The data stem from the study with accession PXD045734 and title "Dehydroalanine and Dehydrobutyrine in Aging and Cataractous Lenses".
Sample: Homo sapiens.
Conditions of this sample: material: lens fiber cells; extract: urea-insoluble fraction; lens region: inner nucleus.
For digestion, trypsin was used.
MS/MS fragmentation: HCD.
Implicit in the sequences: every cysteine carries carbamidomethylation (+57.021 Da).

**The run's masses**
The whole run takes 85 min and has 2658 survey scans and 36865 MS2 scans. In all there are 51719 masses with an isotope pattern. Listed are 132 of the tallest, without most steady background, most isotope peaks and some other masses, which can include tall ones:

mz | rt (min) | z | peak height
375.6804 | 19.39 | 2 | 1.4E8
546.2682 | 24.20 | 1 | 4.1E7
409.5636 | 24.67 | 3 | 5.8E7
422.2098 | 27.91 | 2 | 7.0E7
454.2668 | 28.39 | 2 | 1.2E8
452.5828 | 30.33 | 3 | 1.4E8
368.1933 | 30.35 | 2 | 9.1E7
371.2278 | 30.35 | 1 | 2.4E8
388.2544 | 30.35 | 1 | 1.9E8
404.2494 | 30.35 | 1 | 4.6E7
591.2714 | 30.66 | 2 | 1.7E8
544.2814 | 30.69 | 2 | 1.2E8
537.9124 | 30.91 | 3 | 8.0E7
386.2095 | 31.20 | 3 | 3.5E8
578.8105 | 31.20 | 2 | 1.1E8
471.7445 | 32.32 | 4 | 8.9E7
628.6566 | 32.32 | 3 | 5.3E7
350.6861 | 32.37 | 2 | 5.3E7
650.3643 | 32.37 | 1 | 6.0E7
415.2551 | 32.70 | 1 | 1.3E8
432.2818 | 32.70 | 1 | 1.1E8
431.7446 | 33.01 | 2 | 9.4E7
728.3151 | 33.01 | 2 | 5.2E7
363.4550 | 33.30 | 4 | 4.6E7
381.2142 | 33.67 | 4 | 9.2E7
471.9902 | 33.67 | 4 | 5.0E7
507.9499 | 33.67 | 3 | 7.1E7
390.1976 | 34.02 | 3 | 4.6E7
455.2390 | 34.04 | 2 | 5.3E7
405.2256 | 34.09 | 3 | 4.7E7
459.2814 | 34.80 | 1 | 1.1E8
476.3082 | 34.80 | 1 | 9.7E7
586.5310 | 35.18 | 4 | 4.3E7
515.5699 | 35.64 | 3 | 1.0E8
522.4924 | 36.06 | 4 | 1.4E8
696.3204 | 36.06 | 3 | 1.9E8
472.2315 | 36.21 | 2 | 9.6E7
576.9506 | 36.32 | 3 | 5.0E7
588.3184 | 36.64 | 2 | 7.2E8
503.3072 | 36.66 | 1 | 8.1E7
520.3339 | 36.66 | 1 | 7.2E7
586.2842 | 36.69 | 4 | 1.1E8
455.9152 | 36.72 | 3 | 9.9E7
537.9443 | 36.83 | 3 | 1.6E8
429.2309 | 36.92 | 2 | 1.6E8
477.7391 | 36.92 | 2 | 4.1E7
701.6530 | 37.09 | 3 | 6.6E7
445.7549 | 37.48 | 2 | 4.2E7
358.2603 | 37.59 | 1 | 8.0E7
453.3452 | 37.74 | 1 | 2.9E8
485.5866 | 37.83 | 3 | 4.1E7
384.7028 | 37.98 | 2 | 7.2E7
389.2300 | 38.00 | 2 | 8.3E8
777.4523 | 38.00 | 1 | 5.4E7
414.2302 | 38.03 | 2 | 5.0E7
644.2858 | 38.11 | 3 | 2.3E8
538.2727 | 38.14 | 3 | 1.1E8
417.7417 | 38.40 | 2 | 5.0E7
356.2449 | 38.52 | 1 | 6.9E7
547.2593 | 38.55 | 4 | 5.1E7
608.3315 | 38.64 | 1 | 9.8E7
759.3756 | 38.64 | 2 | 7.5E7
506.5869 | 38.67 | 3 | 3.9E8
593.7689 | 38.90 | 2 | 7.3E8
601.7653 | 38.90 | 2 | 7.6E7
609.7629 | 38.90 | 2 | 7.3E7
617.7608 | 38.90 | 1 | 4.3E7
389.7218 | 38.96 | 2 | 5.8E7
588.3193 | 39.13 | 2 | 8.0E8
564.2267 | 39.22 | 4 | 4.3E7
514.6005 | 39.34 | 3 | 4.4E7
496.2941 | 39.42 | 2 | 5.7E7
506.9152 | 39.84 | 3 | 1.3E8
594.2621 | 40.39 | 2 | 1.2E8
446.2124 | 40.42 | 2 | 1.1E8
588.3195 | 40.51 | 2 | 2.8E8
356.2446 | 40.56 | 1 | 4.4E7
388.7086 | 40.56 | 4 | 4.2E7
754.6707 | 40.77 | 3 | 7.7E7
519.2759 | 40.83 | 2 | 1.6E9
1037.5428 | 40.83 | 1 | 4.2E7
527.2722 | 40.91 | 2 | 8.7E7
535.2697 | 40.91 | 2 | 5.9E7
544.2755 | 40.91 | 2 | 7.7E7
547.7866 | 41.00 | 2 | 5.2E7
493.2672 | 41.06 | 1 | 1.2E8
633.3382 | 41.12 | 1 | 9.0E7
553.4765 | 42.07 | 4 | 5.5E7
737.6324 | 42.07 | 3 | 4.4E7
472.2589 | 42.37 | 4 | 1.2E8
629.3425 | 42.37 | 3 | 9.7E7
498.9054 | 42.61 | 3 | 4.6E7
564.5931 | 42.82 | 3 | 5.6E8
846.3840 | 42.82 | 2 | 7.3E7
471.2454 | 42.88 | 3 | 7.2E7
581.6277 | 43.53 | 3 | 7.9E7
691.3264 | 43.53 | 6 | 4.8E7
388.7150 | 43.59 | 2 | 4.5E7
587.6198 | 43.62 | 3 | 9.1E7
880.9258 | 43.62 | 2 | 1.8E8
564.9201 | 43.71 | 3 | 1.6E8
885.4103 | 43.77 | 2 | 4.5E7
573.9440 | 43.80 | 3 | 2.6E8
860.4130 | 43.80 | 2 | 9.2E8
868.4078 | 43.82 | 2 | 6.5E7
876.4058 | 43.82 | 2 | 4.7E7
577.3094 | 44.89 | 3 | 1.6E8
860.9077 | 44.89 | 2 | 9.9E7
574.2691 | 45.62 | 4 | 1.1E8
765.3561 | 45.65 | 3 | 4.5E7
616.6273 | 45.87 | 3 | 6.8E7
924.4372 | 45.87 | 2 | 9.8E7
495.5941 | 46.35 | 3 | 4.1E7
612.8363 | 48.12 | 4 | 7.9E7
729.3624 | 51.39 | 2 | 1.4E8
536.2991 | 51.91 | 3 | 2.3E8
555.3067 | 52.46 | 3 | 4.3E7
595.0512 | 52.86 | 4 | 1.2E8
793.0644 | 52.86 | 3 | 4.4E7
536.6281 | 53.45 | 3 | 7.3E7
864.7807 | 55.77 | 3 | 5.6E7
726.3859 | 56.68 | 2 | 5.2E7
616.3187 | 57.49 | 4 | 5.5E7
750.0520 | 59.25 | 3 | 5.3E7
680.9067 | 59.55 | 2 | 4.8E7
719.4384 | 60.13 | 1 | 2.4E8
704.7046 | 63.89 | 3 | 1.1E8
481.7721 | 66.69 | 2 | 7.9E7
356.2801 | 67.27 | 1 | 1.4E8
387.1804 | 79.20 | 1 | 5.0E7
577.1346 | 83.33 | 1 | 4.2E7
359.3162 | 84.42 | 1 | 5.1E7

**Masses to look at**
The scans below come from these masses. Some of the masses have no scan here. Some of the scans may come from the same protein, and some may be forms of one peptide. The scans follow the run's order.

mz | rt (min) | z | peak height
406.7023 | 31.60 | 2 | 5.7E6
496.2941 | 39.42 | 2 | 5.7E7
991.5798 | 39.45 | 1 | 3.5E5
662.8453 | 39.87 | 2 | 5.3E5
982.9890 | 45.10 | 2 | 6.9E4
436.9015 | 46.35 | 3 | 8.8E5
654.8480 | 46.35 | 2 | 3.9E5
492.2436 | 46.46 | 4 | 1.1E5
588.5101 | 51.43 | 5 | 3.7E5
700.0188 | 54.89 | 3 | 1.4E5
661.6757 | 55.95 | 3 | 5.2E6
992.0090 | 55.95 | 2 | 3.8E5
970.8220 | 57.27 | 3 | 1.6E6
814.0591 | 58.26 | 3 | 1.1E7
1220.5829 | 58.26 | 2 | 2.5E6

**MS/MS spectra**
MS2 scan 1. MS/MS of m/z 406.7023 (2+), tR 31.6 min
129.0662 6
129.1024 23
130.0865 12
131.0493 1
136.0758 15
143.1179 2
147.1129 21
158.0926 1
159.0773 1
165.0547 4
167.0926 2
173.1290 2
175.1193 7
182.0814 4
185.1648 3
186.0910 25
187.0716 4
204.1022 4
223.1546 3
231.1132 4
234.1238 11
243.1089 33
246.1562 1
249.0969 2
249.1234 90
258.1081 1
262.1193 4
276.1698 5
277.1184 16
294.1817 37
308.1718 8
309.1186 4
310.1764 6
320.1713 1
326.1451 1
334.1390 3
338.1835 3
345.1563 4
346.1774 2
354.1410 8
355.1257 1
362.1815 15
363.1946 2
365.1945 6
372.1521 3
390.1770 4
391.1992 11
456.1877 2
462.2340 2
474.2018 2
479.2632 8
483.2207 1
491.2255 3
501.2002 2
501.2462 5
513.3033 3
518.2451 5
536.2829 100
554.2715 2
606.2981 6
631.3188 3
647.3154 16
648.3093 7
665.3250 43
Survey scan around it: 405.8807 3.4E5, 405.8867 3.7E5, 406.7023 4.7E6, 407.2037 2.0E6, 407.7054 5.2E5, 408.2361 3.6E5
Putative peptide: FEGANFK (prob. 98%)
From: Beta-crystallin B1 (CRYBB1, P53674)
Marked peaks:
mz,ion
129.0662,int GA
129.1024,y1-H2O
130.0865,y1-NH3
147.1129,y1
159.0773,int EG-CO
187.0716,int EG
234.1238,int NF-CO
243.1089,int GAN
249.1234,a2
258.1081,int EGA
262.1193,int NF
276.1698,y2-H2O
277.1184,b2
294.1817,y2
334.1390,b3
372.1521,int EGAN
390.1770,int GANF
391.1992,y3-NH3
462.2340,y4-NH3
479.2632,y4
536.2829,y5
647.3154,y6-H2O
665.3250,y6

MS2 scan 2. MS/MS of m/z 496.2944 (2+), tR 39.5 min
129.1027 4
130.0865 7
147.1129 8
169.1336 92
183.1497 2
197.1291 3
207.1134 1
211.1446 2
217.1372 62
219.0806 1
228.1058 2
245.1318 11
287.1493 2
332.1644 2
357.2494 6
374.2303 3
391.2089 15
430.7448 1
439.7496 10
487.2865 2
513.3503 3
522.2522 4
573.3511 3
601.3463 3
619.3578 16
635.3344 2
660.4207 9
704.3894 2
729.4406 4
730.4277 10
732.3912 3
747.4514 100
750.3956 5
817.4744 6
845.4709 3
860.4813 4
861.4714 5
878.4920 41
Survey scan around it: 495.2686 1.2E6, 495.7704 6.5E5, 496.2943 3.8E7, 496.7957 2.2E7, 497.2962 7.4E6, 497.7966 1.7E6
Putative peptide: LMSFRPIK (prob. 99%)
From: Beta-crystallin B1 (CRYBB1, P53674)
Marked peaks:
mz,ion
129.1027,y1-H2O
130.0865,y1-NH3
147.1129,y1
183.1497,int PI-CO
211.1446,int PI
217.1372,a2
219.0806,int MS
245.1318,b2
332.1644,b3
357.2494,y3
374.2303,y6²⁺
391.2089,int SFR
430.7448,y7-H2O²⁺
439.7496,y7²⁺
487.2865,precursor-H2O²⁺
513.3503,y4
522.2522,int MSFR
635.3344,b5
660.4207,y5
704.3894,a6
729.4406,y6-H2O
730.4277,y6-NH3
732.3912,b6
747.4514,y6
817.4744,a7
845.4709,b7
860.4813,y7-H2O
861.4714,y7-NH3
878.4920,y7

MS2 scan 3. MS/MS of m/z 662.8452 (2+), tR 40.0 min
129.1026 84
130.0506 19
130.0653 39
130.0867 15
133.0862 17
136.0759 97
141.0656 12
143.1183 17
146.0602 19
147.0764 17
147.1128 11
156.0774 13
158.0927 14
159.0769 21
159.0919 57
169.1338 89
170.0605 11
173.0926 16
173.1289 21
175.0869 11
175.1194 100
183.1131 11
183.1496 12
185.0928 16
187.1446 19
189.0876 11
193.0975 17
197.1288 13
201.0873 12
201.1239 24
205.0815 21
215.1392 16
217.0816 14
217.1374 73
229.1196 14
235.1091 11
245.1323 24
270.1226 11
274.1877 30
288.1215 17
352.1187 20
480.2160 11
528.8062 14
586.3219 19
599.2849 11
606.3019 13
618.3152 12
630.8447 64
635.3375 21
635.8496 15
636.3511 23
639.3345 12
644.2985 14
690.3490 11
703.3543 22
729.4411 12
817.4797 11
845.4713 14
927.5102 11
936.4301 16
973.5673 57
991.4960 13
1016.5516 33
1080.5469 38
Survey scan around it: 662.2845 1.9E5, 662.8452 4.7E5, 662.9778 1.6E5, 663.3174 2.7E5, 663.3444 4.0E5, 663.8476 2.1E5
Against scan 2, this peptide measures about 333.10 Da heavier. The peaks in common include scan 2's b2, b5 and b7. Shifted by that mass, divided by the ion's charge: that scan's y1 to 480.2160 (y4 here), y3 to 690.3490 (y6 here), y6 to 1080.5469 (y9 here), y7²⁺ to 606.3019 (y10²⁺ here).
Putative peptide: LMSFRPIKM[+15.9949]DA (prob. 99%)
From: Beta-crystallin B1 (CRYBB1, P53674)
Marked peaks:
mz,ion
205.0815,y2
217.1374,a2
245.1323,b2
288.1215,y3-CH4SO
352.1187,y3
480.2160,y4
606.3019,y10²⁺
618.3152,b10²⁺
630.8447,precursor-CH4SO²⁺
635.3375,b5
690.3490,y6
817.4797,a7
845.4713,b7
973.5673,b8
1016.5516,y9-CH4SO
1080.5469,y9

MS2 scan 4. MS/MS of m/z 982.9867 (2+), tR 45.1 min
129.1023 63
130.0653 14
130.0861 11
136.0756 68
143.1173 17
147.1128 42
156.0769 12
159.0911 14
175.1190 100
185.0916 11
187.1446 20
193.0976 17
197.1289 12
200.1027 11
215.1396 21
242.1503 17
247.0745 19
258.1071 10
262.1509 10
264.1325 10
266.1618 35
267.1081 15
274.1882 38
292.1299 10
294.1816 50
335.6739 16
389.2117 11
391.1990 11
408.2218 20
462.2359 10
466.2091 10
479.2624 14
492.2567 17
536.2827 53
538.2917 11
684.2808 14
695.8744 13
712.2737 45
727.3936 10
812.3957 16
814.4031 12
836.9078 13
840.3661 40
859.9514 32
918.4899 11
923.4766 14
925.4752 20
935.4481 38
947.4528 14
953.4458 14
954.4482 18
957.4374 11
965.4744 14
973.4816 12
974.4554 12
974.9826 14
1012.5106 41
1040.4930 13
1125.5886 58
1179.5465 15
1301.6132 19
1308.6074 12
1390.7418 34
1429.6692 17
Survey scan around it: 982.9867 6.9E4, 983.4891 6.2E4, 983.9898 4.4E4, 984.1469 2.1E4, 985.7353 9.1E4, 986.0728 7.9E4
Against scan 1, the neutral mass is about 1152.57 Da heavier. Shared peaks include scan 1's y1, y2, y4 and y5. Shifted by that mass: scan 1's b2 to 1429.6692 (b12 here).
Putative peptide: MDAQEHKISLFEGANFK (prob. 99%)
From: Beta-crystallin B1 (CRYBB1, P53674)
Marked peaks:
mz,ion
129.1023,y1-H2O
130.0861,y1-NH3
147.1128,y1
200.1027,int AQ
247.0745,b2
258.1071,int QE
266.1618,int HK
267.1081,int EH
294.1816,y2
391.1990,y3-NH3
408.2218,y3
462.2359,y4-NH3
479.2624,y4
536.2827,y5
684.2808,a6
695.8744,y12²⁺
712.2737,b6
812.3957,y7
840.3661,b7
859.9514,y15²⁺
925.4752,y8
935.4481,b8-H2O
953.4458,b8
974.4554,precursor-NH3²⁺
1012.5106,y9
1040.4930,b9
1125.5886,y10
1390.7418,y12
1429.6692,b12

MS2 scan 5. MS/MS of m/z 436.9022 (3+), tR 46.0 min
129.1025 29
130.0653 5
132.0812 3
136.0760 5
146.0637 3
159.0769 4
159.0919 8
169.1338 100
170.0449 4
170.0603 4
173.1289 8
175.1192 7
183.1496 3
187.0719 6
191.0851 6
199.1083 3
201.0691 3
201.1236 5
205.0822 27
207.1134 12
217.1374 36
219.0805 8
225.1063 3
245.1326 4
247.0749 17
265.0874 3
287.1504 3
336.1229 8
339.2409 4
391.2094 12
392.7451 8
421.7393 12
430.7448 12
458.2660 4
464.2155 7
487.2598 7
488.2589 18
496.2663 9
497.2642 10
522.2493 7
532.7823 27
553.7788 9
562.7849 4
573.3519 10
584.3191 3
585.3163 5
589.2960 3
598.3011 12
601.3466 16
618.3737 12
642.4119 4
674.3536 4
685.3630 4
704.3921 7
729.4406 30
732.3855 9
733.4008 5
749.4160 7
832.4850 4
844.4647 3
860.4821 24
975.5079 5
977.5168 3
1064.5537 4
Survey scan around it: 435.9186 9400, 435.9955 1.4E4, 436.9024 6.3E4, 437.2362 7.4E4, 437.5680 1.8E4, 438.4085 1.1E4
Compared with scan 3, this peptide measures about 15.99 Da lighter. Shared peaks include scan 3's b2 and y2. Shifted by that mass, divided by the ion's charge: scan 3's y3 to 336.1229, y4 to 464.2155, y6 to 674.3536, y9 to 1064.5537, y10²⁺ to 598.3011.
Putative peptide: LMSFRPIKMDA (prob. 99%)
From: Beta-crystallin B1 (CRYBB1, P53674)
Marked peaks:
mz,ion
187.0719,y2-H2O
205.0822,y2
217.1374,a2
245.1326,b2
336.1229,y3
339.2409,int PIK
391.2094,int SFR
464.2155,y4
488.2589,int SFRP
522.2493,int MSFR
532.7823,y9²⁺
589.2960,y10-H2O²⁺
598.3011,y10²⁺
674.3536,y6
704.3921,a6
732.3855,b6
977.5168,y8
1064.5537,y9

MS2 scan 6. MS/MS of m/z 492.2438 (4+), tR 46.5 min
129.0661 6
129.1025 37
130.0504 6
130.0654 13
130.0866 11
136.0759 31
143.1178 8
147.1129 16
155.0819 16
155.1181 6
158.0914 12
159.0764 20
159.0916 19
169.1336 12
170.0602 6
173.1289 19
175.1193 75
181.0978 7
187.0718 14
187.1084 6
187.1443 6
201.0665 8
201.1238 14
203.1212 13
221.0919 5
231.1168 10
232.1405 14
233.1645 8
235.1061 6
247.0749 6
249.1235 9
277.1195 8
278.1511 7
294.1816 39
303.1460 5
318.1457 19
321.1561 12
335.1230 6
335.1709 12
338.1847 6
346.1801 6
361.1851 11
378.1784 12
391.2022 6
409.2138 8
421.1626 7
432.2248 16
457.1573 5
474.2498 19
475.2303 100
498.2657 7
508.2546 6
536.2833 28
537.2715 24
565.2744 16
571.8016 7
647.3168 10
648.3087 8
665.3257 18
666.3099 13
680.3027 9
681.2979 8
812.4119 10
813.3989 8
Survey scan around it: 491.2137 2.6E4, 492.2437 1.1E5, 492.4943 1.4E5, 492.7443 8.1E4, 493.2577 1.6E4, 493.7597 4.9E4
Putative peptide: MDAQ[+0.9840]EHKISLFEGANFK (prob. 35%) / MDAQEHKISLFEGANFK with an M+1 precursor (prob. 25%) / MDAQEHKISLFEGAN[+0.9840]FK (prob. 20%) / anything else (prob. 20%)
From: Beta-crystallin B1 (CRYBB1, P53674), if the peptide is right
Marked peaks for the leading candidate:
mz,ion
129.1025,y1-H2O
130.0866,y1-NH3
147.1129,y1
247.0749,b2
294.1816,y2
391.2022,y3-NH3
536.2833,y5
647.3168,y6-H2O
665.3257,y6

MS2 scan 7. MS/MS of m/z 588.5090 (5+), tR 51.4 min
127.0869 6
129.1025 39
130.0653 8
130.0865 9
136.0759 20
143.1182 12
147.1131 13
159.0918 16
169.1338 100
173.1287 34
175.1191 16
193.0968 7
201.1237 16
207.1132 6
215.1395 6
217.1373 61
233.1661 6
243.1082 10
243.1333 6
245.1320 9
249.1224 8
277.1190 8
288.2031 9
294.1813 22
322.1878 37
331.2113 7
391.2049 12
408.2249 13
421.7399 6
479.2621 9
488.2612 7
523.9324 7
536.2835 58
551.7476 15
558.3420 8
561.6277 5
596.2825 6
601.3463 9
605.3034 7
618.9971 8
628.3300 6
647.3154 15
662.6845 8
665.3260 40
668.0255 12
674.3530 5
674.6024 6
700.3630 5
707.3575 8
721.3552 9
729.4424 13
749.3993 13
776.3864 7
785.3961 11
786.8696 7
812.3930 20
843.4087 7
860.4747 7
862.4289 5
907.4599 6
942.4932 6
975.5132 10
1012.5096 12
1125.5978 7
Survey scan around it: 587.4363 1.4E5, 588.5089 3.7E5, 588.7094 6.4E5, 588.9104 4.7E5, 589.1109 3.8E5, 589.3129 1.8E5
Compared with scan 4, this peptide measures about 973.55 Da heavier. The peaks in common include that scan's y1, y2, y3, y4, y5, y7, y9 and y10.
Putative peptide: LMSFRPIKMDAQ[+0.9840]EHKISLFEGANFK (prob. 70%) / LMSFRPIKMDAQEHKISLFEGANFK with an M+1 precursor (prob. 15%) / anything else (prob. 15%)
From: Beta-crystallin B1 (CRYBB1, P53674), if the peptide is right
Marked peaks for the leading candidate:
mz,ion
129.1025,y1-H2O
130.0865,y1-NH3
147.1131,y1
217.1373,a2
243.1082,int GAN
245.1320,b2
294.1813,y2
408.2249,y3
479.2621,y4
488.2612,int SFRP
536.2835,y5
605.3034,b15³⁺
647.3154,y6-H2O
665.3260,y6
812.3930,y7
843.4087,b14²⁺
907.4599,b15²⁺
1012.5096,y9
1125.5978,y10

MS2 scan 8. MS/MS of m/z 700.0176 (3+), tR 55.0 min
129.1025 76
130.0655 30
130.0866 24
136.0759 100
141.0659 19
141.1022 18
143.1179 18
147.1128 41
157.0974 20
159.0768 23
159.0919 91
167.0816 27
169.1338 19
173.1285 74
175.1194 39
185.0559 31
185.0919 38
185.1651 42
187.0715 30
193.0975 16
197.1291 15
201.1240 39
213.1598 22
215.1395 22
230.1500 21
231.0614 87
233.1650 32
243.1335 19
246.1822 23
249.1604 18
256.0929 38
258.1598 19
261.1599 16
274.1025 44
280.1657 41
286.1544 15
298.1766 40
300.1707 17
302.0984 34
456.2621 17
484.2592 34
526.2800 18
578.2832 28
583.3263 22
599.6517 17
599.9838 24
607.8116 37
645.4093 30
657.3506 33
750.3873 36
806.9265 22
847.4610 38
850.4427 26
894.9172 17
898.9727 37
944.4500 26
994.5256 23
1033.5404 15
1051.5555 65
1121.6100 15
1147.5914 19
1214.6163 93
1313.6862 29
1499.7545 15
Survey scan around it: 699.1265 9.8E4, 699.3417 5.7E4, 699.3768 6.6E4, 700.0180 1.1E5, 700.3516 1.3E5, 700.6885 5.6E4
Putative peptide: DDAPSLWVYGFSDRVGSVK (prob. 99%)
From: Beta-crystallin B1 (CRYBB1, P53674)
Marked peaks:
mz,ion
129.1025,y1-H2O
130.0866,y1-NH3
136.0759,immonium Y
147.1128,y1
157.0974,int VG
159.0768,int DA-CO
159.0919,immonium W
167.0816,int PS-H2O
173.1285,int SL-CO
185.0919,int PS
187.0715,int DA
201.1240,int SL
231.0614,b2
246.1822,y2
258.1598,int WV-CO
274.1025,a3
280.1657,int PSL-H2O
286.1544,int WV
298.1766,int PSL
300.1707,int LW
302.0984,b3
484.2592,int PSLW
526.2800,y10²⁺
583.3263,int PSLWV
599.6517,y16³⁺
599.9838,y16³⁺ iso1
607.8116,y11²⁺
645.4093,y6
657.3506,y12²⁺
750.3873,y13²⁺
806.9265,y14²⁺
847.4610,y8
850.4427,y15²⁺
898.9727,y16²⁺
994.5256,y9
1033.5404,y10-H2O
1051.5555,y10
1214.6163,y11
1313.6862,y12
1499.7545,y13

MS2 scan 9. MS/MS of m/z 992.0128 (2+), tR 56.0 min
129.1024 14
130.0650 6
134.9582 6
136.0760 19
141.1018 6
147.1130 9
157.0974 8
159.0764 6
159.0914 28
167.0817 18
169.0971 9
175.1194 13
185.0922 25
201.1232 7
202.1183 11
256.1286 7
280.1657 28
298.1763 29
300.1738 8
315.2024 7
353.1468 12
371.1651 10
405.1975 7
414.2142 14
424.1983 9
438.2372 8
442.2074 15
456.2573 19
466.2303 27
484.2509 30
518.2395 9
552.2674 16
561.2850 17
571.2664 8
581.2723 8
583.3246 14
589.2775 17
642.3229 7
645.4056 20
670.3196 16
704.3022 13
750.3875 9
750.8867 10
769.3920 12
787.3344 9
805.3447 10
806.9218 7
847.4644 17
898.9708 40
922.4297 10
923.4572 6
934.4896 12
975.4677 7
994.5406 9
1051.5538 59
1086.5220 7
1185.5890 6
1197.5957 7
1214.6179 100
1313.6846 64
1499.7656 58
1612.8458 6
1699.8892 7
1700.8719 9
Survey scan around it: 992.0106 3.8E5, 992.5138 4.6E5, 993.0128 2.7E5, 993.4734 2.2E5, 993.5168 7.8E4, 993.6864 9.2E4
Compared with scan 8, the neutral mass is about 115.02 Da lighter. The peaks in common include scan 8's y9, y10, y11, y12, y13, y13²⁺, y14²⁺ and y16²⁺.
Putative peptide: DAPSLWVYGFSDRVGSVK (prob. 99%)
From: Beta-crystallin B1 (CRYBB1, P53674)
Marked peaks:
mz,ion
129.1024,y1-H2O
136.0760,immonium Y
141.1018,int AP-CO
147.1130,y1
157.0974,int VG
159.0764,a2
159.0914,immonium W
167.0817,int PS-H2O
169.0971,int AP
185.0922,int PS
201.1232,int SL
256.1286,a3
280.1657,int PSL-H2O
298.1763,int PSL
315.2024,y3-H2O
353.1468,b4-H2O
466.2303,b5-H2O
583.3246,int PSLWV
642.3229,a6
645.4056,y6
670.3196,b6
750.3875,y13²⁺
750.8867,y13²⁺ iso1
769.3920,b7
806.9218,y14²⁺
847.4644,y8
898.9708,y16²⁺
934.4896,y17²⁺
994.5406,y9
1051.5538,y10
1197.5957,y11-NH3
1214.6179,y11
1313.6846,y12
1499.7656,y13
1612.8458,y14
1699.8892,y15

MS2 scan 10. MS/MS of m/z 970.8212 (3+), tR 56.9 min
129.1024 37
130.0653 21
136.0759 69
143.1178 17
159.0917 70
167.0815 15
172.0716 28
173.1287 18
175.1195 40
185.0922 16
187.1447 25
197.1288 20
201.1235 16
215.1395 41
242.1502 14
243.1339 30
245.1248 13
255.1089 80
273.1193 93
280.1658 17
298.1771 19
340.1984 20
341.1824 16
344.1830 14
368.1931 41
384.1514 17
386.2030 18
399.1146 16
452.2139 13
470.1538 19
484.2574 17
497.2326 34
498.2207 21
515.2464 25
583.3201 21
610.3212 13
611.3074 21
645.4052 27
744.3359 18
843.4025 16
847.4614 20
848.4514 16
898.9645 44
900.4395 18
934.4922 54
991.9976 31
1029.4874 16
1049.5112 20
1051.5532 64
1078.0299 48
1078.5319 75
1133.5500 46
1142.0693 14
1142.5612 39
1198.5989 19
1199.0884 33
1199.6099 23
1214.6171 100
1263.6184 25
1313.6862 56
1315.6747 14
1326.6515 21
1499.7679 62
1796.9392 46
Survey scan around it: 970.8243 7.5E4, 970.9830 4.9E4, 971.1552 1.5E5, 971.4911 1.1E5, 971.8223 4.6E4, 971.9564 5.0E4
Compared with scan 8, this peptide measures about 812.41 Da heavier. The peaks in common include that scan's y6, y8, y10, y11, y12, y13 and y16²⁺.
Putative peptide: GNTIEIQGDDAPSLWVYGFSDRVGSVK (prob. 99%)
From: Beta-crystallin B1 (CRYBB1, P53674)
Marked peaks:
mz,ion
129.1024,y1-H2O
136.0759,immonium Y
159.0917,immonium W
167.0815,int PS-H2O
172.0716,b2
173.1287,int SL-CO
185.0922,int PS
187.1447,int TI-CO
197.1288,int TI-H2O
201.1235,int SL
215.1395,int TI
242.1502,int IQ
243.1339,int IE
245.1248,a3
255.1089,b3-H2O
273.1193,b3
280.1658,int PSL-H2O
298.1771,int PSL
344.1830,int TIE
368.1931,b4-H2O
386.2030,b4
484.2574,int PSLW
497.2326,b5-H2O
498.2207,b5-NH3
515.2464,b5
583.3201,int PSLWV
610.3212,b6-H2O
611.3074,b6-NH3
645.4052,y6
847.4614,y8
898.9645,y16²⁺
934.4922,y17²⁺
991.9976,y18²⁺
1049.5112,y19²⁺
1051.5532,y10
1078.0299,y20²⁺
1078.5319,y20²⁺ iso1
1133.5500,y21-NH3²⁺
1142.0693,y21²⁺
1198.5989,y22²⁺
1214.6171,y11
1313.6862,y12
1499.7679,y13
1796.9392,y16

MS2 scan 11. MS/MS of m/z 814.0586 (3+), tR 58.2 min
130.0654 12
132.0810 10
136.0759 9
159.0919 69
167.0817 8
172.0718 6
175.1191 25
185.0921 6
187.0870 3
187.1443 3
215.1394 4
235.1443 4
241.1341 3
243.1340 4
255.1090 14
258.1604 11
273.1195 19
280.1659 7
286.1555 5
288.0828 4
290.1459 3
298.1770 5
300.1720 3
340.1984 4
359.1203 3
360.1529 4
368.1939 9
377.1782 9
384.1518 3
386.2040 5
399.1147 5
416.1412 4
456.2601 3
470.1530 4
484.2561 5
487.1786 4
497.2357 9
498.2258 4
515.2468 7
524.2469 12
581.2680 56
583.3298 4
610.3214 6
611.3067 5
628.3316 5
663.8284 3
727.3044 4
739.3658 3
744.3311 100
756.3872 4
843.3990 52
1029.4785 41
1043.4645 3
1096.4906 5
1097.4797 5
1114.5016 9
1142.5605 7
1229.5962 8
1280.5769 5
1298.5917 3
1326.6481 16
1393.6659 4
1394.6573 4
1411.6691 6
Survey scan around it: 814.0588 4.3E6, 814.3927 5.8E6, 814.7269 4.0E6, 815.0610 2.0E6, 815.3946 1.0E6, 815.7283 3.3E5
Compared with scan 10, the neutral mass is about 470.29 Da lighter. The peaks in common include scan 10's b2, b3, b4 and b5. Shifted by that mass: that scan's y6 to 175.1191 (y1 here), y8 to 377.1782 (y3 here), y10 to 581.2680 (y5 here), y11 to 744.3311 (y6 here), y12 to 843.3990 (y7 here).
Putative peptide: GNTIEIQGDDAPSLWVYGFSDR (prob. 99%)
From: Beta-crystallin B1 (CRYBB1, P53674)
Marked peaks:
mz,ion
136.0759,immonium Y
159.0919,immonium W
167.0817,int PS-H2O
172.0718,b2
175.1191,y1
185.0921,int PS
187.1443,int TI-CO
215.1394,int TI
243.1340,int IE
255.1090,b3-H2O
258.1604,int WV-CO
273.1195,b3
280.1659,int PSL-H2O
286.1555,int WV
288.0828,int GDD
290.1459,y2
298.1770,int PSL
300.1720,int LW
359.1203,int GDDA
360.1529,y3-NH3
368.1939,b4-H2O
377.1782,y3
386.2040,b4
416.1412,int QGDD
484.2561,int PSLW
497.2357,b5-H2O
515.2468,b5
524.2469,y4
581.2680,y5
610.3214,b6-H2O
611.3067,b6-NH3
628.3316,b6
663.8284,y11²⁺
727.3044,y6-NH3
739.3658,b7-NH3
744.3311,y6
756.3872,b7
843.3990,y7
1029.4785,y8
1043.4645,b10
1096.4906,b11-H2O
1097.4797,b11-NH3
1114.5016,b11
1142.5605,y9
1229.5962,y10
1280.5769,b13-H2O
1298.5917,b13
1326.6481,y11
1393.6659,b14-H2O
1394.6573,b14-H2O iso1
1411.6691,b14

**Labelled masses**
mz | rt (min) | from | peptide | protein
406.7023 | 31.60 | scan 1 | FEGANFK | CRYBB1
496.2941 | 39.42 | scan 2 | LMSFRPIK | CRYBB1
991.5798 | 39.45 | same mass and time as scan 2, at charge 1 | LMSFRPIK | CRYBB1
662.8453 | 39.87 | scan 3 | LMSFRPIKM[+15.9949]DA | CRYBB1
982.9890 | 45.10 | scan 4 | MDAQEHKISLFEGANFK | CRYBB1
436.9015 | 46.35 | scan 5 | LMSFRPIKMDA | CRYBB1
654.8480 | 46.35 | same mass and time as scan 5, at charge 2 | LMSFRPIKMDA | CRYBB1
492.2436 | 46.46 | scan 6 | MDAQ[+0.9840]EHKISLFEGANFK (only a guess) | CRYBB1, if the peptide is right
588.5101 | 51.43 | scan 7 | LMSFRPIKMDAQ[+0.9840]EHKISLFEGANFK (uncertain) | CRYBB1, if the peptide is right
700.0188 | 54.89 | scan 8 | DDAPSLWVYGFSDRVGSVK | CRYBB1
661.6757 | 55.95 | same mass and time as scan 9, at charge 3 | DAPSLWVYGFSDRVGSVK | CRYBB1
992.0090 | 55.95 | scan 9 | DAPSLWVYGFSDRVGSVK | CRYBB1
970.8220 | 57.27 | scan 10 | GNTIEIQGDDAPSLWVYGFSDRVGSVK | CRYBB1
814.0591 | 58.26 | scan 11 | GNTIEIQGDDAPSLWVYGFSDR | CRYBB1
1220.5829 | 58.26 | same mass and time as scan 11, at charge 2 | GNTIEIQGDDAPSLWVYGFSDR | CRYBB1

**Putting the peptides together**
- Scans 1, 2, 3, 4, 5, 8, 9, 10 and 11: 8 peptides of Beta-crystallin B1 (CRYBB1, P53674). These scans cover residues 136-187 of its 252 residues. Scans 6 and 7 may belong here too.